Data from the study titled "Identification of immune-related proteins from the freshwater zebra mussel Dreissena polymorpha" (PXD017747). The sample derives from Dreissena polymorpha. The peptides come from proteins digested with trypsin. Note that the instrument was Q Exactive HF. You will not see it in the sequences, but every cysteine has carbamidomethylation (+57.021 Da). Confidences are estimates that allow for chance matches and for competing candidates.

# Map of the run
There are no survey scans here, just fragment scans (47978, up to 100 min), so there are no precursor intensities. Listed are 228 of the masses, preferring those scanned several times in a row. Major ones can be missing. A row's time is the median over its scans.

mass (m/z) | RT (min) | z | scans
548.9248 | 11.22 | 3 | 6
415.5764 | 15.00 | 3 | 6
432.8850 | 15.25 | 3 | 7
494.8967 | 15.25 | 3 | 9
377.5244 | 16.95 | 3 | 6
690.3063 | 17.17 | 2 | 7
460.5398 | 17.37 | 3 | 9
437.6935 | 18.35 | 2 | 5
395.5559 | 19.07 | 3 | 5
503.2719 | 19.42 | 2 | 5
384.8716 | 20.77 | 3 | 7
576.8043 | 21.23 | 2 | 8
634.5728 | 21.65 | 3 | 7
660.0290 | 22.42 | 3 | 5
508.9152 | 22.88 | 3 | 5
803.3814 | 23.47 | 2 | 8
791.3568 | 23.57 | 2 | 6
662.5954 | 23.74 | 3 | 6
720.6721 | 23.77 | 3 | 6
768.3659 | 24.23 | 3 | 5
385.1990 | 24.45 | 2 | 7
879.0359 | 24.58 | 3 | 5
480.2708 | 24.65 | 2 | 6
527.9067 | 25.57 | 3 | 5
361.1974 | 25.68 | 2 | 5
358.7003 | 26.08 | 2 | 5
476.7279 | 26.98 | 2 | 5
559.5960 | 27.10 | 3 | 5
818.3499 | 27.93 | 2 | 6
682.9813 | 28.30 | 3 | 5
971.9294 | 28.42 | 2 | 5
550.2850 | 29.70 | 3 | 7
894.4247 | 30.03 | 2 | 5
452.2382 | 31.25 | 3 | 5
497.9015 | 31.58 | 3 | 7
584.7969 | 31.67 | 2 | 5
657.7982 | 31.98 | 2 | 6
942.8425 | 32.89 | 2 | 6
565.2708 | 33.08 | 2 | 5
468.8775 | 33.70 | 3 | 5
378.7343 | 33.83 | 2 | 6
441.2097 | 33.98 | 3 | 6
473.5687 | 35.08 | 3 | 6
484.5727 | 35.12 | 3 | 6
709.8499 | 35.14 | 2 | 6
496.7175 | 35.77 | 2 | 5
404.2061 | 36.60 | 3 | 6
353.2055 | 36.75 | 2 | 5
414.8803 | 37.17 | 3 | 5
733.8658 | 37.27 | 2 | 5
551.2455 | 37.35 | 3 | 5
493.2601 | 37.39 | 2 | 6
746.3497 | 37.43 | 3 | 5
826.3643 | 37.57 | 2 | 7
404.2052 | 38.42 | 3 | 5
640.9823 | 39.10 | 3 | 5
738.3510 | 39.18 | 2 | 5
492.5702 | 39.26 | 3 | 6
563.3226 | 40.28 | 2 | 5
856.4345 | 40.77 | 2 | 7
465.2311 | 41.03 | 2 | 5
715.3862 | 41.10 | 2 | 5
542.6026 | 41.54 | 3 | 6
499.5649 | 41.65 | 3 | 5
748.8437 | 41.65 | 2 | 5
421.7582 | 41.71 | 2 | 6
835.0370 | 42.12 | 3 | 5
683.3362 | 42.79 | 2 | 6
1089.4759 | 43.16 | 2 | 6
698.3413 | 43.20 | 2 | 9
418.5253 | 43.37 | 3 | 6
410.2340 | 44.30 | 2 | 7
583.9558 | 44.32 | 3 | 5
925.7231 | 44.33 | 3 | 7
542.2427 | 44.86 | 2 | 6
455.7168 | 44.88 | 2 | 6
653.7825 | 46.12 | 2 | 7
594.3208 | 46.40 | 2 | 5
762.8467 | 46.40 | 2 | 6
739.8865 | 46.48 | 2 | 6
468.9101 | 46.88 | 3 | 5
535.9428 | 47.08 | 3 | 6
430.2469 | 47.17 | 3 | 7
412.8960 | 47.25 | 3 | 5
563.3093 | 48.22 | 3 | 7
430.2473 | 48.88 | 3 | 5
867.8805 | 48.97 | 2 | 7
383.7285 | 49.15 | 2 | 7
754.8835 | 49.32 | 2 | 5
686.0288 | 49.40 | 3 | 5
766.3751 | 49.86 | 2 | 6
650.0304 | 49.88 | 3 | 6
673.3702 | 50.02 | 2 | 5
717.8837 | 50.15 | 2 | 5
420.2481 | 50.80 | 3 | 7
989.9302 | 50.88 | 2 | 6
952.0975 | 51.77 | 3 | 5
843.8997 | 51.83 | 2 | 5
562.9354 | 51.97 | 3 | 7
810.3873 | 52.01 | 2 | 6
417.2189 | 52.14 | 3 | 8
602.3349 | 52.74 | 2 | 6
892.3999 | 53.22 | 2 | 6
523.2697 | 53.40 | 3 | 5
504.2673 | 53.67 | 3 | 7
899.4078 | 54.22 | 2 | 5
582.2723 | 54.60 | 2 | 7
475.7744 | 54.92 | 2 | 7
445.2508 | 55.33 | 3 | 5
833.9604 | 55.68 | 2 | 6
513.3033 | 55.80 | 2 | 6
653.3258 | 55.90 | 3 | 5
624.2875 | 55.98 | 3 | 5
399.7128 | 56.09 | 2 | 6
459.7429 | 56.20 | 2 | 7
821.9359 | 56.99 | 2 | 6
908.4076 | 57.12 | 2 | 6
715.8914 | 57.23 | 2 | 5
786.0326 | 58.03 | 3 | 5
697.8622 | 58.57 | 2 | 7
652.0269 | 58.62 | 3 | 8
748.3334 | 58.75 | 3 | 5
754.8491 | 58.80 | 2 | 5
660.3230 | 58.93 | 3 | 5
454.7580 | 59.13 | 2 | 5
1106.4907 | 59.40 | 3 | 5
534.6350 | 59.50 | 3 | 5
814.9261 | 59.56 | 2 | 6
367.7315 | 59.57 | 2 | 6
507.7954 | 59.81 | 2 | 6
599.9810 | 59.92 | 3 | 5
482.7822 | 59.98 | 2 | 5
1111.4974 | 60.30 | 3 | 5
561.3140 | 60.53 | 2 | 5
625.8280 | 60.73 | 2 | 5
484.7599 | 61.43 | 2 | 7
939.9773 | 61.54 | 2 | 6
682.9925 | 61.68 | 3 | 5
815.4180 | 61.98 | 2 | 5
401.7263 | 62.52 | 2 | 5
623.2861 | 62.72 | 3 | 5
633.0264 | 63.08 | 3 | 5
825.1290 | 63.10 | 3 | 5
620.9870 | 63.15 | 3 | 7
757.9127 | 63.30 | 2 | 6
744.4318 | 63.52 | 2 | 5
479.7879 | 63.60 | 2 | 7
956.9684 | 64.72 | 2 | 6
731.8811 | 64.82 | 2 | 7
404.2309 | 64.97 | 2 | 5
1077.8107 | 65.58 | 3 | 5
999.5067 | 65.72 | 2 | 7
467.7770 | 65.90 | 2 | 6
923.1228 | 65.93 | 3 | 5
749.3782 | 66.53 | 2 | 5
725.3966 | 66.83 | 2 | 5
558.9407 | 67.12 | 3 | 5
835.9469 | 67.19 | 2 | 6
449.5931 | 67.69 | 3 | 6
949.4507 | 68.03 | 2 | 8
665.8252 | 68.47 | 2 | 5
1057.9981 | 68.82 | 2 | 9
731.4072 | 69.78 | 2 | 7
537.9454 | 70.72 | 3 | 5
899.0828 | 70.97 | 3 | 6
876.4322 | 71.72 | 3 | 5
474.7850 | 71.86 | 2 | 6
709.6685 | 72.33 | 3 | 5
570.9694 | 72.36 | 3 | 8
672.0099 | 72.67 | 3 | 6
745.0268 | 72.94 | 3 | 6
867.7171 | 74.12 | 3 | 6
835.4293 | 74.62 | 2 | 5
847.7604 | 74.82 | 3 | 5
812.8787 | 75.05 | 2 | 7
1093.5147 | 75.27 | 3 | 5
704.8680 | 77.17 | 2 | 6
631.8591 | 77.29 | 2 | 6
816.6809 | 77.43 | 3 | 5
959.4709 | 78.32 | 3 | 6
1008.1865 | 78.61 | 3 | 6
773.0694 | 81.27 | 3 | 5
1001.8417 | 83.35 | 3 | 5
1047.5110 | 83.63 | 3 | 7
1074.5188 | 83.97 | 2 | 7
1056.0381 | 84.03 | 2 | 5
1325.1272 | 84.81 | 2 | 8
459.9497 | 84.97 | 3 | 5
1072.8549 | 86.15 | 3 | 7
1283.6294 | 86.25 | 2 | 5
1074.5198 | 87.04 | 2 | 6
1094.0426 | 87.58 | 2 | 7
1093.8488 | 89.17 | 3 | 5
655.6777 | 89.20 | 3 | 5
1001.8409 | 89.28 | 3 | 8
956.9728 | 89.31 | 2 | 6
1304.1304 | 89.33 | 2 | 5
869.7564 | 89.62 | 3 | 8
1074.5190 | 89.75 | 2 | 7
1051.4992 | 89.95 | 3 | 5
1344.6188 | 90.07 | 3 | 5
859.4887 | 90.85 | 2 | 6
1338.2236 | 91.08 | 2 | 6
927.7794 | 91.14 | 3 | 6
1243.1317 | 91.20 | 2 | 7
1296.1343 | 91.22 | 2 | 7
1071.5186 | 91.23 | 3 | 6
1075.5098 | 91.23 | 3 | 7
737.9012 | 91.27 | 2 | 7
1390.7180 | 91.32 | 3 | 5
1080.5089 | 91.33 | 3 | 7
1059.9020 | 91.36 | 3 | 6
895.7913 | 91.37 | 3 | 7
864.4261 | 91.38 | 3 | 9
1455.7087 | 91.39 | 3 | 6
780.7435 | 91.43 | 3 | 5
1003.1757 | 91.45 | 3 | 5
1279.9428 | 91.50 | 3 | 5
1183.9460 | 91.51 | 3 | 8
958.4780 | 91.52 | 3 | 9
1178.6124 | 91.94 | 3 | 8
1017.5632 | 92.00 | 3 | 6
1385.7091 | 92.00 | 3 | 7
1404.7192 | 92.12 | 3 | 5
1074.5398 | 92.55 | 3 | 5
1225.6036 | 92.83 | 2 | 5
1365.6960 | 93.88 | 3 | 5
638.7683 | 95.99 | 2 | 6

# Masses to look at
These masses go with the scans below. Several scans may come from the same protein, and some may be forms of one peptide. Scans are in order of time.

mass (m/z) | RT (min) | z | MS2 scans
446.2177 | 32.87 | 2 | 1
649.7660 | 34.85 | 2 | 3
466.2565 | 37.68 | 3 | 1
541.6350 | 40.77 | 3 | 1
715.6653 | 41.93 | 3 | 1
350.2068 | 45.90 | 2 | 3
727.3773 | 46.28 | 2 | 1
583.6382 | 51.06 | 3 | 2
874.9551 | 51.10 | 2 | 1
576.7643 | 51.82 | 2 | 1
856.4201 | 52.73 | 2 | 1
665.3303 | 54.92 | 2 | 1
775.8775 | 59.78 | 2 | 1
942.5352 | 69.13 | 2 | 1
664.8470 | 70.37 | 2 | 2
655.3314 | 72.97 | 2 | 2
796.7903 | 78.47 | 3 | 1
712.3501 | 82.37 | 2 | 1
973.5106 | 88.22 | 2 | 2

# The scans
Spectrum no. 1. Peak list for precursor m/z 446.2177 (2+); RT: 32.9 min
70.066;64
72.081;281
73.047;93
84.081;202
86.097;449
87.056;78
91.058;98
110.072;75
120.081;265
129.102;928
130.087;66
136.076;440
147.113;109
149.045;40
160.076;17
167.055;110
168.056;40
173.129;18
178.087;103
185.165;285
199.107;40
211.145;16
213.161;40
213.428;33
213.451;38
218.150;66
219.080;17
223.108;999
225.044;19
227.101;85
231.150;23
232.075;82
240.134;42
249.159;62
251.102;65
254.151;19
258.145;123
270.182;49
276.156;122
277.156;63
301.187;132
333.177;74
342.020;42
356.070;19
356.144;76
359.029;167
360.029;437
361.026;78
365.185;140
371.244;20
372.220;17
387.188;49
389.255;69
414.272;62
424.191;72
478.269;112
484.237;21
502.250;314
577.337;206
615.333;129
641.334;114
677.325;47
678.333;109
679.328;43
Assigned peaks: 147.113 [y1] | 218.150 [y2] | 365.185 [y3] | 478.269 [y4] | 641.334 [y5] | 251.102 [b2] | 129.102 [y1-H2O] | 130.087 [y1-NH3] | 301.187 [y3-CH4SO] | 414.272 [y4-CH4SO] | 577.337 [y5-CH4SO] | 223.108 [a2] | 424.191 [int. YIM[Oxidation]] | 84.081 [immonium K-NH3] | 86.097 [immonium L/I] | 136.076 [immonium Y]
Peptide: SYYIM[Oxidation]AK
Certainty: high, 99%

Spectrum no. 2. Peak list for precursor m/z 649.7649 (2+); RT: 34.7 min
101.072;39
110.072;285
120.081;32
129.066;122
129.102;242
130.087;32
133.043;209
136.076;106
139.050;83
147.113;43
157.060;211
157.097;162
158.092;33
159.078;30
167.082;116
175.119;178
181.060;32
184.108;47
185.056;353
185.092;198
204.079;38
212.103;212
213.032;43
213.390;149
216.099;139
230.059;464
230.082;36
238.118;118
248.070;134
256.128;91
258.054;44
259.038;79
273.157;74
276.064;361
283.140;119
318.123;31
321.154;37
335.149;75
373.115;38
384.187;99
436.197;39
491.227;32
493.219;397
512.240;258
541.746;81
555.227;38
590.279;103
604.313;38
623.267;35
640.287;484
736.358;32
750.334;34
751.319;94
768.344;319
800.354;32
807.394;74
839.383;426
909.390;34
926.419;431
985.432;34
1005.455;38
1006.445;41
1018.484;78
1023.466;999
Assigned peaks: 175.119 [y1] | 335.149 [y2] | 436.197 [y3] | 493.219 [y4] | 640.287 [y5] | 768.344 [y6] | 839.383 [y7] | 926.419 [y8] | 1023.466 [y9] | 512.240 [y9(2+)] | 276.064 [b2] | 373.115 [b3] | 158.092 [y1-NH3] | 318.123 [y2-NH3] | 623.267 [y5-NH3] | 750.334 [y6-H2O] | 751.319 [y6-NH3] | 909.390 [y8-NH3] | 1005.455 [y9-H2O] | 1006.445 [y9-NH3] | 258.054 [b2-H2O] | 133.043 [a1] | 248.070 [a2] | 157.097 [int. PS-CO] | 159.078 [int. SA] | 167.082 [int. PS-H2O] | 185.092 [int. PS] | 238.118 [int. PSA-H2O] | 256.128 [int. PSA] | 384.187 [int. PSAQ] | 101.072 [immonium Q] | 120.081 [immonium F]
Peptide: CDPSAQFGTCR
Certainty: high, 99%

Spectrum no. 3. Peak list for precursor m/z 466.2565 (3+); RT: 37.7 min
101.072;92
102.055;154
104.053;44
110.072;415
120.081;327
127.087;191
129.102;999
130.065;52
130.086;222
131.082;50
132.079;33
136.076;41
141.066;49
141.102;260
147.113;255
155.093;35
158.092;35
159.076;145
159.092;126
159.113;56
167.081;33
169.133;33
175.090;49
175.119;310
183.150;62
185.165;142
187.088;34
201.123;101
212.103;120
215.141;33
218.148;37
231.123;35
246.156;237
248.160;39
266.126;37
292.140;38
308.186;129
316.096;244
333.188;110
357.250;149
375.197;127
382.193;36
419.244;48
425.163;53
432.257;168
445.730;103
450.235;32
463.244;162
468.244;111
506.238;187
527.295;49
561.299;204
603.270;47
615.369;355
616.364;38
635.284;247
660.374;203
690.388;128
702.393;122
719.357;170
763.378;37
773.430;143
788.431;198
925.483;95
Assigned peaks: none
Peptide: no reliable match

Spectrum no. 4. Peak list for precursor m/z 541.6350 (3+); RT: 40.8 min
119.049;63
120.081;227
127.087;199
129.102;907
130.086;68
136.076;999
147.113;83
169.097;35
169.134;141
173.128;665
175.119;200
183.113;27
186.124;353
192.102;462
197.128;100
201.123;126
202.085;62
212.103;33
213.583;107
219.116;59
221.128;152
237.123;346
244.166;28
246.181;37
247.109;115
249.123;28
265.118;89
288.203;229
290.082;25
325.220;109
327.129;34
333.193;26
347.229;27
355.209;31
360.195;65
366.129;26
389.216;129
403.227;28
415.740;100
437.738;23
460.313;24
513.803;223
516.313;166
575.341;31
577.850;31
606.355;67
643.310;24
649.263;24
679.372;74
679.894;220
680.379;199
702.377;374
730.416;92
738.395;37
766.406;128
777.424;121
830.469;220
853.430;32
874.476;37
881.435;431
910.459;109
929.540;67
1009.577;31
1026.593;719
Assigned peaks: 175.119 [y1] | 288.203 [y2] | 516.313 [y4] | 702.377 [y6] | 830.469 [y7] | 415.740 [y7(2+)] | 929.540 [y8] | 1026.593 [y9] | 513.803 [y9(2+)] | 577.850 [y10(2+)] | 606.355 [y11(2+)] | 679.894 [y12(2+)] | 730.416 [y13(2+)] | 265.118 [b2] | 247.109 [b2-H2O] | 237.123 [a2] | 169.134 [int. PV-CO] | 186.124 [int. GK] | 197.128 [int. PV] | 221.128 [int. TF-CO] | 249.123 [int. TF] | 333.193 [int. FGK] | 120.081 [immonium F] | 136.076 [immonium Y]
Peptide: YTFGKPVKGEVELR
Certainty: high, 99%
Likely co-fragmented peptide: M[Oxidation]VICEVPPPVEHAK/3 at m/z 541.28, with 147.113 [y1] | 355.209 [y3] | 360.195 [b3] | 649.263 [b5] | 777.424 [y7] | 874.476 [y8]

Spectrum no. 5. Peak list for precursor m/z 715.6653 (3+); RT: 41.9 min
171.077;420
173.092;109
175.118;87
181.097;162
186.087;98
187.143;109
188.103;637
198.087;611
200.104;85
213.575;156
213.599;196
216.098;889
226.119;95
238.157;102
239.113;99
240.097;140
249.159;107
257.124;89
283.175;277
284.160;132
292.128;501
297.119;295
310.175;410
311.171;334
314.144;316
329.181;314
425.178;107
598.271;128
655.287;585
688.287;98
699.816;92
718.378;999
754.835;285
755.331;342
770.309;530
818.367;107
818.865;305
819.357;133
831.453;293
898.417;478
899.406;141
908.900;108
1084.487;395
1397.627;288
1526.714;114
Assigned peaks: 310.175 [y2] | 598.271 [y4] | 655.287 [y5] | 770.309 [y6] | 898.417 [y7] | 1084.487 [y8] | 1397.627 [y11] | 908.900 [y14(2+)] | 216.098 [b2] | 329.181 [b3] | 754.835 [y12-NH3(2+)] | 818.367 [y13-H2O(2+)] | 818.865 [y13-NH3(2+)] | 198.087 [b2-H2O] | 311.171 [b3-H2O] | 188.103 [a2] | 186.087 [int. QG] | 257.124 [int. QQ] | 292.128 [int. YQ] | 314.144 [int. QQG] | 755.331 [y12-NH3(2+) 13C]
Peptide: NTLYQQGQQWKDGCQYK
Certainty: high, 99%

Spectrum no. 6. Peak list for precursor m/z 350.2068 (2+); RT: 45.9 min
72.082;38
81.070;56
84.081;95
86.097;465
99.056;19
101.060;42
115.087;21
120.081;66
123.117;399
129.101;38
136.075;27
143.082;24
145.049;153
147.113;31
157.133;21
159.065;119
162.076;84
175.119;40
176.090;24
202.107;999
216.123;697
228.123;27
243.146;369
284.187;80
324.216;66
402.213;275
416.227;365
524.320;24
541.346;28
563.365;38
Assigned peaks: none
Peptide: no confident match

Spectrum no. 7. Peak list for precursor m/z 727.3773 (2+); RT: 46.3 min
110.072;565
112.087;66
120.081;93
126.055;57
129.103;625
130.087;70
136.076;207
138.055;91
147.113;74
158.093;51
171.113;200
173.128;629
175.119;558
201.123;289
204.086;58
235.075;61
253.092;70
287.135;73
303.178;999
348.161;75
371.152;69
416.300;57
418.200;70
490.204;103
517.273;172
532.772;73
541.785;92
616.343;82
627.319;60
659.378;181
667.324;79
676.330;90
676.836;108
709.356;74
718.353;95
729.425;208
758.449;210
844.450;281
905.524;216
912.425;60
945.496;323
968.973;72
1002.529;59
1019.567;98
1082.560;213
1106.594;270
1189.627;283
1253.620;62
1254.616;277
Assigned peaks: 147.113 [y1] | 416.300 [y3] | 659.378 [y5] | 758.449 [y6] | 905.524 [y7] | 1019.567 [y8] | 1106.594 [y9] | 1253.620 [y10] | 627.319 [y10(2+)] | 201.123 [b2] | 348.161 [b3] | 129.103 [y1-H2O] | 130.087 [y1-NH3] | 1002.529 [y8-NH3] | 1189.627 [y10-CH4SO] | 173.128 [a2] | 112.087 [immonium R-NH3] | 120.081 [immonium F]
Peptide: TVM[Oxidation]SNFVNELRK
Certainty: high, 99%

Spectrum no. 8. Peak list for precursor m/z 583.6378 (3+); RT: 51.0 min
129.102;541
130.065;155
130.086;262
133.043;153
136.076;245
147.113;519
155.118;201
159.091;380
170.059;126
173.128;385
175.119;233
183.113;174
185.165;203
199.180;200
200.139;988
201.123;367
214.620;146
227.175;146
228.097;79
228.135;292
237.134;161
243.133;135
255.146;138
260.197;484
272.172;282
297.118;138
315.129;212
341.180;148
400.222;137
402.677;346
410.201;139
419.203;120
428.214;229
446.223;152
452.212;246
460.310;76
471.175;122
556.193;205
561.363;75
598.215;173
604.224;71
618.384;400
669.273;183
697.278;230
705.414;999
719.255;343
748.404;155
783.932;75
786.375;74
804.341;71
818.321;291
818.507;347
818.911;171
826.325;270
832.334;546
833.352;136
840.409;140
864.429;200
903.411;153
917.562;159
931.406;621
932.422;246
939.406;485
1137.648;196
Assigned peaks: 147.113 [y1] | 260.197 [y2] | 460.310 [y4] | 561.363 [y5] | 618.384 [y6] | 705.414 [y7] | 818.507 [y8] | 917.562 [y9] | 1137.648 [y11] | 201.123 [b2] | 669.273 [b6] | 832.334 [b7] | 931.406 [b8] | 129.102 [y1-H2O] | 130.086 [y1-NH3] | 183.113 [b2-H2O] | 173.128 [a2] | 804.341 [a7] | 903.411 [a8] | 133.043 [immonium C(cam)] | 136.076 [immonium Y]
Peptide: ISCNHGYVLSGTSIIK
Certainty: high, 99%
Likely co-fragmented peptide: NIIEVCCMK/2 at m/z 583.77, with 228.135 [b2] | 598.215 [y4] | 697.278 [y5] | 826.325 [y6] | 939.406 [y7]

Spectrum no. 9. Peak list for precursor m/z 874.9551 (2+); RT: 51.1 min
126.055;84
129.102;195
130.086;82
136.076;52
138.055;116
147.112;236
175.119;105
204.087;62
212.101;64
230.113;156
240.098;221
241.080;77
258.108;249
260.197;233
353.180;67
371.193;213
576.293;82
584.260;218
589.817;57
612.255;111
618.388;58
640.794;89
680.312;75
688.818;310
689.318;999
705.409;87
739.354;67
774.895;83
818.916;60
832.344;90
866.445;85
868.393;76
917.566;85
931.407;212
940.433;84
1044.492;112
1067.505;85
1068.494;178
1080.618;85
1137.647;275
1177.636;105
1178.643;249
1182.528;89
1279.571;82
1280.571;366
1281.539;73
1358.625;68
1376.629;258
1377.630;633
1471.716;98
Same neutral mass as scan 8, in a different charge state and at about the same time. Shared peaks include that scan's b7, b8, y1, y2, y6, y7, y9 and y11.
Assigned peaks: 147.112 [y1] | 260.197 [y2] | 618.388 [y6] | 705.409 [y7] | 917.566 [y9] | 1080.618 [y10] | 1137.647 [y11] | 774.895 [y14(2+)] | 612.255 [b5] | 832.344 [b7] | 931.407 [b8] | 1044.492 [b9] | 1376.629 [b13] | 688.818 [b13(2+)] | 129.102 [y1-H2O] | 130.086 [y1-NH3] | 1358.625 [b13-H2O] | 680.312 [b13-NH3(2+)] | 1471.716 [b14-H2O] | 584.260 [a5] | 866.445 [precursor-NH3(2+)] | 136.076 [immonium Y]
Peptide: ISCNHGYVLSGTSIIK
Certainty: high, 99%
Likely co-fragmented peptide: QELPPDQAEYCIQR/2 at m/z 873.91, with 175.119 [y1] | 258.108 [b2] | 371.193 [b3] | 576.293 [y4] | 739.354 [y5] | 868.393 [y6] | 1182.528 [y9] | 1279.571 [y10]

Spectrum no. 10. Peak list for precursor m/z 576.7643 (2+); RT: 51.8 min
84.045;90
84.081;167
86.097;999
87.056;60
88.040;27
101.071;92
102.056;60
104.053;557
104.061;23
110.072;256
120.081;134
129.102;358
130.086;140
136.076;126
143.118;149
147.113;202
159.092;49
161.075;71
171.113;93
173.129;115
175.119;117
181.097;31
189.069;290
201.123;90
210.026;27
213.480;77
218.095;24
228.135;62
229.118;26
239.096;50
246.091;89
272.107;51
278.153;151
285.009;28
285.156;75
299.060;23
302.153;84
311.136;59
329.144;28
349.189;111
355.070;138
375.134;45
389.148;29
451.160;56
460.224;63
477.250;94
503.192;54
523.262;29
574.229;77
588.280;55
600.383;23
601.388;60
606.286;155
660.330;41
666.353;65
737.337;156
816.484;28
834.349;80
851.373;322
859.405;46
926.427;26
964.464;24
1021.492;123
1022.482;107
Assigned peaks: 147.113 [y1] | 278.153 [y2] | 349.189 [y3] | 477.250 [y4] | 606.286 [y5] | 737.337 [y6] | 851.373 [y7] | 964.464 [y8] | 1021.492 [y9] | 189.069 [b2] | 302.153 [b3] | 129.102 [y1-H2O] | 130.086 [y1-NH3] | 460.224 [y4-NH3] | 588.280 [y5-H2O] | 834.349 [y7-NH3] | 161.075 [a2] | 143.118 [int. GI-CO] | 171.113 [int. GI] | 218.095 [int. NM-CO] | 228.135 [int. IN] | 246.091 [int. NM] | 285.156 [int. GIN] | 311.136 [int. EQA-H2O] | 329.144 [int. EQA] | 375.134 [int. NME] | 389.148 [int. MEQ] | 503.192 [int. NMEQ] | 84.045 [immonium E-H2O] | 84.081 [immonium K-NH3] | 86.097 [immonium L/I] | 87.056 [immonium N] | 101.071 [immonium Q] | 102.056 [immonium E] | 104.053 [immonium M]
Peptide: MGINMEQAMK
Certainty: high, 99%

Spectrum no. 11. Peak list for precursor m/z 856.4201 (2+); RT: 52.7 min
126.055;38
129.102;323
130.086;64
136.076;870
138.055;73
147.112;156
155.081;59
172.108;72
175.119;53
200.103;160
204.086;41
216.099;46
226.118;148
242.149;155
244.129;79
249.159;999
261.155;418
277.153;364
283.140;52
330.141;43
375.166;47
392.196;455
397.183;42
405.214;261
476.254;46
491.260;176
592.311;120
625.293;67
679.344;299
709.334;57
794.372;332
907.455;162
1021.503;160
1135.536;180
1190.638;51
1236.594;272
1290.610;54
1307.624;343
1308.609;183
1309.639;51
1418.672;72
Assigned peaks: 147.112 [y1] | 261.155 [y2] | 392.196 [y3] | 491.260 [y4] | 592.311 [y5] | 679.344 [y6] | 794.372 [y7] | 907.455 [y8] | 1021.503 [y9] | 1135.536 [y10] | 1236.594 [y11] | 1307.624 [y12] | 277.153 [b2] | 405.214 [b3] | 476.254 [b4] | 129.102 [y1-H2O] | 130.086 [y1-NH3] | 244.129 [y2-NH3] | 375.166 [y3-NH3] | 1290.610 [y12-NH3] | 709.334 [y13-H2O(2+)] | 249.159 [a2] | 172.108 [int. QA-CO] | 200.103 [int. QA] | 216.099 [int. TN] | 242.149 [int. LQ] | 330.141 [int. TNN] | 136.076 [immonium Y]
Peptide: YLQATNNLDSTVMNK
Certainty: high, 99%

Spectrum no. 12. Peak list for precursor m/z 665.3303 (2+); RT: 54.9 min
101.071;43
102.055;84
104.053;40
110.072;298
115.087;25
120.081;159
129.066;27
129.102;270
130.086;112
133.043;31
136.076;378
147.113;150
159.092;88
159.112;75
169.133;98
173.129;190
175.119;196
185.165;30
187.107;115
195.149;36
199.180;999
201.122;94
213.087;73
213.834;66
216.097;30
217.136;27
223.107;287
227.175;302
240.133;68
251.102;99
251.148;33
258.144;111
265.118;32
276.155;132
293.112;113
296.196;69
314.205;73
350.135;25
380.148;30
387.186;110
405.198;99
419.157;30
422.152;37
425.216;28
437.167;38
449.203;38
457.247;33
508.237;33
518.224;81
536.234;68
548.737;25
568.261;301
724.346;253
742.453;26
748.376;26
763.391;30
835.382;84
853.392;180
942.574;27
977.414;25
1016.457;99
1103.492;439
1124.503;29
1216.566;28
Assigned peaks: 147.113 [y1] | 276.155 [y2] | 405.198 [y3] | 568.261 [y4] | 724.346 [y6] | 853.392 [y7] | 1016.457 [y8] | 1103.492 [y9] | 1216.566 [y10] | 227.175 [b2] | 314.205 [b3] | 129.102 [y1-H2O] | 130.086 [y1-NH3] | 258.144 [y2-H2O] | 387.186 [y3-H2O] | 835.382 [y7-H2O] | 296.196 [b3-H2O] | 199.180 [a2] | 173.129 [int. LS-CO] | 201.122 [int. LS] | 223.107 [int. SY-CO] | 251.102 [int. SY] | 265.118 [int. YE-CO] | 293.112 [int. YE] | 350.135 [int. YEG] | 380.148 [int. SYE] | 437.167 [int. SYEG] | 449.203 [int. YEGV] | 102.055 [immonium E] | 136.076 [immonium Y]
Peptide: LLSYEGVYEEK
Certainty: high, 99%

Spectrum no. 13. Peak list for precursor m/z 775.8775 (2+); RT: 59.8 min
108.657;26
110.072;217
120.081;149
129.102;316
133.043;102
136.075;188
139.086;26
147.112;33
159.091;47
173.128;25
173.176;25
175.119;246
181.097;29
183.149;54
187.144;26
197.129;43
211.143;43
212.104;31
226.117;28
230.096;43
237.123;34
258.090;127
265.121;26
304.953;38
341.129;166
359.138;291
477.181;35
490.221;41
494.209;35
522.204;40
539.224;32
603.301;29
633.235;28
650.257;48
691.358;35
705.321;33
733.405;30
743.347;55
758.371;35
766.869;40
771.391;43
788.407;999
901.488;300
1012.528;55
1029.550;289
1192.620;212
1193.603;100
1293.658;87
Assigned peaks: 175.119 [y1] | 691.358 [y6] | 788.407 [y7] | 901.488 [y8] | 1029.550 [y9] | 1192.620 [y10] | 1293.658 [y11] | 258.090 [b2] | 359.138 [b3] | 522.204 [b4] | 650.257 [b5] | 771.391 [y7-NH3] | 1012.528 [y9-NH3] | 341.129 [b3-H2O] | 633.235 [b5-NH3] | 133.043 [a1] | 230.096 [a2] | 494.209 [a4] | 766.869 [precursor-H2O(2+)] | 183.149 [int. LP-CO] | 211.143 [int. LP] | 136.075 [immonium Y]
Peptide: CPTYQLPSGCVLR
Certainty: high, 99%

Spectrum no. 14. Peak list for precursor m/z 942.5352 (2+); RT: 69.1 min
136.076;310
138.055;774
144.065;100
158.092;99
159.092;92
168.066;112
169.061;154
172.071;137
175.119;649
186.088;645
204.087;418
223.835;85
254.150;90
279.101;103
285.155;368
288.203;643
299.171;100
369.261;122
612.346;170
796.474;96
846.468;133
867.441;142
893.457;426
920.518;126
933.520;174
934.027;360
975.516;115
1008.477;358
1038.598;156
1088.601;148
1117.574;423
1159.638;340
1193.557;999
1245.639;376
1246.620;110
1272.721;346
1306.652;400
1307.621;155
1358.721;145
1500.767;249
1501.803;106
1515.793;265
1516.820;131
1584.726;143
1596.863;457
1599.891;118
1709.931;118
Assigned peaks: 175.119 [y1] | 288.203 [y2] | 846.468 [y7] | 975.516 [y8] | 1088.601 [y9] | 1159.638 [y10] | 1272.721 [y11] | 1515.793 [y13] | 369.261 [b3] | 612.346 [b5] | 796.474 [b7] | 1038.598 [b9] | 1596.863 [b14] | 1709.931 [b15] | 158.092 [y1-NH3] | 933.520 [precursor-H2O(2+)] | 934.027 [precursor-NH3(2+)]
Peptide: VLRNELALETTLNEIR
Certainty: high, 99%
Likely co-fragmented peptide: GQIDYLGQDSFENIQR/2 at m/z 941.95, with 186.088 [b2] | 299.171 [b3] | 1008.477 [y8] | 1193.557 [y10] | 1584.726 [y13]

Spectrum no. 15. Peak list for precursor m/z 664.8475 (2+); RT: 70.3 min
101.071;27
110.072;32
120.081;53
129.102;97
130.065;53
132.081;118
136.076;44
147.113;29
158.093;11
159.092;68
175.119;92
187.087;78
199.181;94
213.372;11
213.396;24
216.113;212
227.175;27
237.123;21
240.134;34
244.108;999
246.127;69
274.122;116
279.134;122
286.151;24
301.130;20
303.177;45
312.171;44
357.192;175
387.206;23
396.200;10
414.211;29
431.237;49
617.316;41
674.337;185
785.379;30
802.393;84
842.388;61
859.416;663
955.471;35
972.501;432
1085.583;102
Assigned peaks: 175.119 [y1] | 303.177 [y2] | 431.237 [y3] | 617.316 [y4] | 674.337 [y5] | 802.393 [y6] | 859.416 [y7] | 972.501 [y8] | 1085.583 [y9] | 244.108 [b2] | 357.192 [b3] | 158.093 [y1-NH3] | 286.151 [y2-NH3] | 414.211 [y3-NH3] | 842.388 [y7-NH3] | 955.471 [y8-NH3] | 216.113 [a2] | 199.181 [int. II-CO] | 227.175 [int. II] | 101.071 [immonium Q] | 159.092 [immonium W]
Peptide: GWIIGQGWQQR
Certainty: high, 99%

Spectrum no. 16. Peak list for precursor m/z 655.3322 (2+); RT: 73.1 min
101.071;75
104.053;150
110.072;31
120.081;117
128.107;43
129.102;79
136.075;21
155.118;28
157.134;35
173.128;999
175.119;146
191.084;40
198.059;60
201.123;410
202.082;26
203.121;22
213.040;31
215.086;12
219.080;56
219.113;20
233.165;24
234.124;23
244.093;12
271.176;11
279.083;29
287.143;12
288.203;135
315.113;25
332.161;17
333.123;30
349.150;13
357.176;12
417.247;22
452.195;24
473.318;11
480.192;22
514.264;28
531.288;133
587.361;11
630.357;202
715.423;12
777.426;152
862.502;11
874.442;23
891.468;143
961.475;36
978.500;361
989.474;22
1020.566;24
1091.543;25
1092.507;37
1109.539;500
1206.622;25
Assigned peaks: 175.119 [y1] | 288.203 [y2] | 417.247 [y3] | 531.288 [y4] | 630.357 [y5] | 777.426 [y6] | 891.468 [y7] | 978.500 [y8] | 1109.539 [y9] | 201.123 [b2] | 332.161 [b3] | 271.176 [y2-NH3] | 514.264 [y4-NH3] | 874.442 [y7-NH3] | 961.475 [y8-NH3] | 1092.507 [y9-NH3] | 173.128 [a2] | 191.084 [int. MS-CO] | 202.082 [int. SN] | 219.080 [int. MS] | 244.093 [int. NE] | 315.113 [int. MSN-H2O] | 333.123 [int. MSN] | 349.150 [int. SNF] | 357.176 [int. NEL] | 480.192 [int. MSNF] | 104.053 [immonium M] | 120.081 [immonium F]
Peptide: TVMSNFVNELR
Certainty: high, 99%

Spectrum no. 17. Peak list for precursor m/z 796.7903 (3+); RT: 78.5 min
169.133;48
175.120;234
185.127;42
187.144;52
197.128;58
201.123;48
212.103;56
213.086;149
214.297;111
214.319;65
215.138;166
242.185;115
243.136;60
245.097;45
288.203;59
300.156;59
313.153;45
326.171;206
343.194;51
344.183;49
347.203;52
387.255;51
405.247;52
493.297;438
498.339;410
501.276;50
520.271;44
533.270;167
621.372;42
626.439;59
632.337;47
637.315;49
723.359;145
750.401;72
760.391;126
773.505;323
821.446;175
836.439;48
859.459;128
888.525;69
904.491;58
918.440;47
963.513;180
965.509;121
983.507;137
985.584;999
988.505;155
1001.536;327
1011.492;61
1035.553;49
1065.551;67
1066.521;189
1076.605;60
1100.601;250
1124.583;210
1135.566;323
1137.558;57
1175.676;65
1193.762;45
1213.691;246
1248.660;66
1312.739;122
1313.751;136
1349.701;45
Assigned peaks: 175.120 [y1] | 288.203 [y2] | 498.339 [y4] | 626.439 [y5] | 773.505 [y6] | 387.255 [y6(2+)] | 888.525 [y7] | 985.584 [y8] | 493.297 [y8(2+)] | 1100.601 [y9] | 1213.691 [y10] | 1312.739 [y11] | 242.185 [b2] | 405.247 [b3] | 520.271 [b4] | 963.513 [b9] | 1076.605 [b10] | 1175.676 [b11] | 185.127 [int. AL] | 187.144 [int. LT-CO] | 197.128 [int. LT-H2O] | 213.086 [int. DP] | 215.138 [int. LT] | 326.171 [int. IDP] | 1313.751 [y11 13C]
Peptide: LKYDLTGTALVIDPDFKPILR
Certainty: high, 99%

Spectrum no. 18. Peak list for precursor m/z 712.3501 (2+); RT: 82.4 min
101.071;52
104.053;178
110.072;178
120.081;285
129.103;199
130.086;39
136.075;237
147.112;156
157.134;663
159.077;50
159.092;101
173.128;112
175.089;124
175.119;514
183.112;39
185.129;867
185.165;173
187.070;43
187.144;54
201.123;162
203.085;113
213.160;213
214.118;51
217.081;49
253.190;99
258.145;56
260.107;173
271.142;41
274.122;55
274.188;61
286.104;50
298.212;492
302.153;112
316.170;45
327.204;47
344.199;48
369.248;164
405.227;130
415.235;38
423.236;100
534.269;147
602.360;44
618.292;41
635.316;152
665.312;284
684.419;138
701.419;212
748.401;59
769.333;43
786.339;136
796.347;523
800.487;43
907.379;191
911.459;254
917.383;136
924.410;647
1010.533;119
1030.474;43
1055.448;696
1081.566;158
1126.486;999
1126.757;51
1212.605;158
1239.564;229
Assigned peaks: none
Peptide: unidentified

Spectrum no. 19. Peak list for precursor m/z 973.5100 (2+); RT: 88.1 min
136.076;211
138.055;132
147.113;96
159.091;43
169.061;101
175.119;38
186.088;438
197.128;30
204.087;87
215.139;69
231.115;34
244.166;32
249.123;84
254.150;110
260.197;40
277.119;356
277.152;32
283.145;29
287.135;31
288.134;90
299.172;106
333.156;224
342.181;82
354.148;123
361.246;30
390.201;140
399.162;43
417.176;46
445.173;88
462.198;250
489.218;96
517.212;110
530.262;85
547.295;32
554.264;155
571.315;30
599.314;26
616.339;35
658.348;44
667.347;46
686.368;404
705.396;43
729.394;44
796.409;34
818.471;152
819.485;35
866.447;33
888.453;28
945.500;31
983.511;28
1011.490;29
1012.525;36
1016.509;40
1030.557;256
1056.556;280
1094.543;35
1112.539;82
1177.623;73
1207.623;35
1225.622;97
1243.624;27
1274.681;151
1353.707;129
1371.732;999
Assigned peaks: 147.113 [y1] | 260.197 [y2] | 361.246 [y3] | 705.396 [y6] | 818.471 [y7] | 1030.557 [y9] | 1177.623 [y10] | 1274.681 [y11] | 1371.732 [y12] | 686.368 [y12(2+)] | 186.088 [b2] | 333.156 [b3] | 462.198 [b4] | 1353.707 [y12-H2O] | 169.061 [b2-NH3] | 445.173 [b4-NH3] | 197.128 [int. TI-H2O] | 215.139 [int. TI] | 249.123 [int. FE-CO] | 277.119 [int. FE] | 288.134 [int. TW] | 342.181 [int. PPF] | 390.201 [int. FEI] | 554.264 [int. PPFPD] | 667.347 [int. PPFPDL] | 159.091 [immonium W]
Peptide: GQFEIPPFPDLGTWTIK
Certainty: medium, 75%

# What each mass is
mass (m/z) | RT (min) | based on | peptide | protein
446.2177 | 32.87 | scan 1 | SYYIM[Oxidation]AK | NTR domain-containing protein (A0A9D4DN93)
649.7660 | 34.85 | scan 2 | CDPSAQFGTCR | Uncharacterized protein (A0A9D4EAB5)
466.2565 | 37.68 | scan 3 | unknown | -
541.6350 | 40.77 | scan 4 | YTFGKPVKGEVELR | Uncharacterized protein (A0A9D4RNZ0)
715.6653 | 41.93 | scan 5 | NTLYQQGQQWKDGCQYK | Uncharacterized protein (A0A9D4EAB5)
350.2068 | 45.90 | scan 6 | unknown | -
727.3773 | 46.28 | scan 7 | TVM[Oxidation]SNFVNELRK | NTR domain-containing protein (A0A9D4DN93)
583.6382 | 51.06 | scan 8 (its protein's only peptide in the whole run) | ISCNHGYVLSGTSIIK | Sushi domain-containing protein (A0A9D4HII6) (rests on one peptide)
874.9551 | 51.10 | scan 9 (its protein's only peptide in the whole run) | ISCNHGYVLSGTSIIK | Sushi domain-containing protein (A0A9D4HII6) (rests on one peptide)
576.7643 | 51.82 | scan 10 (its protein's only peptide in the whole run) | MGINMEQAMK | Uncharacterized protein (A0A9D3YSR7) (rests on one peptide)
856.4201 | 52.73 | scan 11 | YLQATNNLDSTVMNK | Uncharacterized protein (A0A9D4RNZ0)
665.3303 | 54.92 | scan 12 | LLSYEGVYEEK | Uncharacterized protein (A0A9D4RNZ0)
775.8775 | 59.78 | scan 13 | CPTYQLPSGCVLR | Uncharacterized protein (A0A9D4EAB5)
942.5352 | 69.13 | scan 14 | VLRNELALETTLNEIR | Uncharacterized protein (A0A9D4FUR4)
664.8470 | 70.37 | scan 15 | GWIIGQGWQQR | Ig-like domain-containing protein (A0A9D4GV61)
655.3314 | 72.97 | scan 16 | TVMSNFVNELR | NTR domain-containing protein (A0A9D4DN93)
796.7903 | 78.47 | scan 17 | LKYDLTGTALVIDPDFKPILR | NTR domain-containing protein (A0A9D4DN93)
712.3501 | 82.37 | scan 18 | unknown | -
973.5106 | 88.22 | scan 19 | GQFEIPPFPDLGTWTIK (uncertain) | -

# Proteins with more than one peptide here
- Scans 1, 7, 16 and 17: 4 peptides of NTR domain-containing protein (DPMN_187031, A0A9D4DN93). These scans cover residues 1476-1482 and 1496-1528 of its 1534 residues.
- Scans 2, 5 and 13: 3 peptides of Uncharacterized protein (DPMN_176533, A0A9D4EAB5). These scans cover residues 27-37, 256-268 and 314-330 of its 387 residues.
- Scans 4, 11 and 12: 3 peptides of Uncharacterized protein (DPMN_036581, A0A9D4RNZ0). These scans cover residues 206-216, 253-266 and 1009-1023 of its 1116 residues.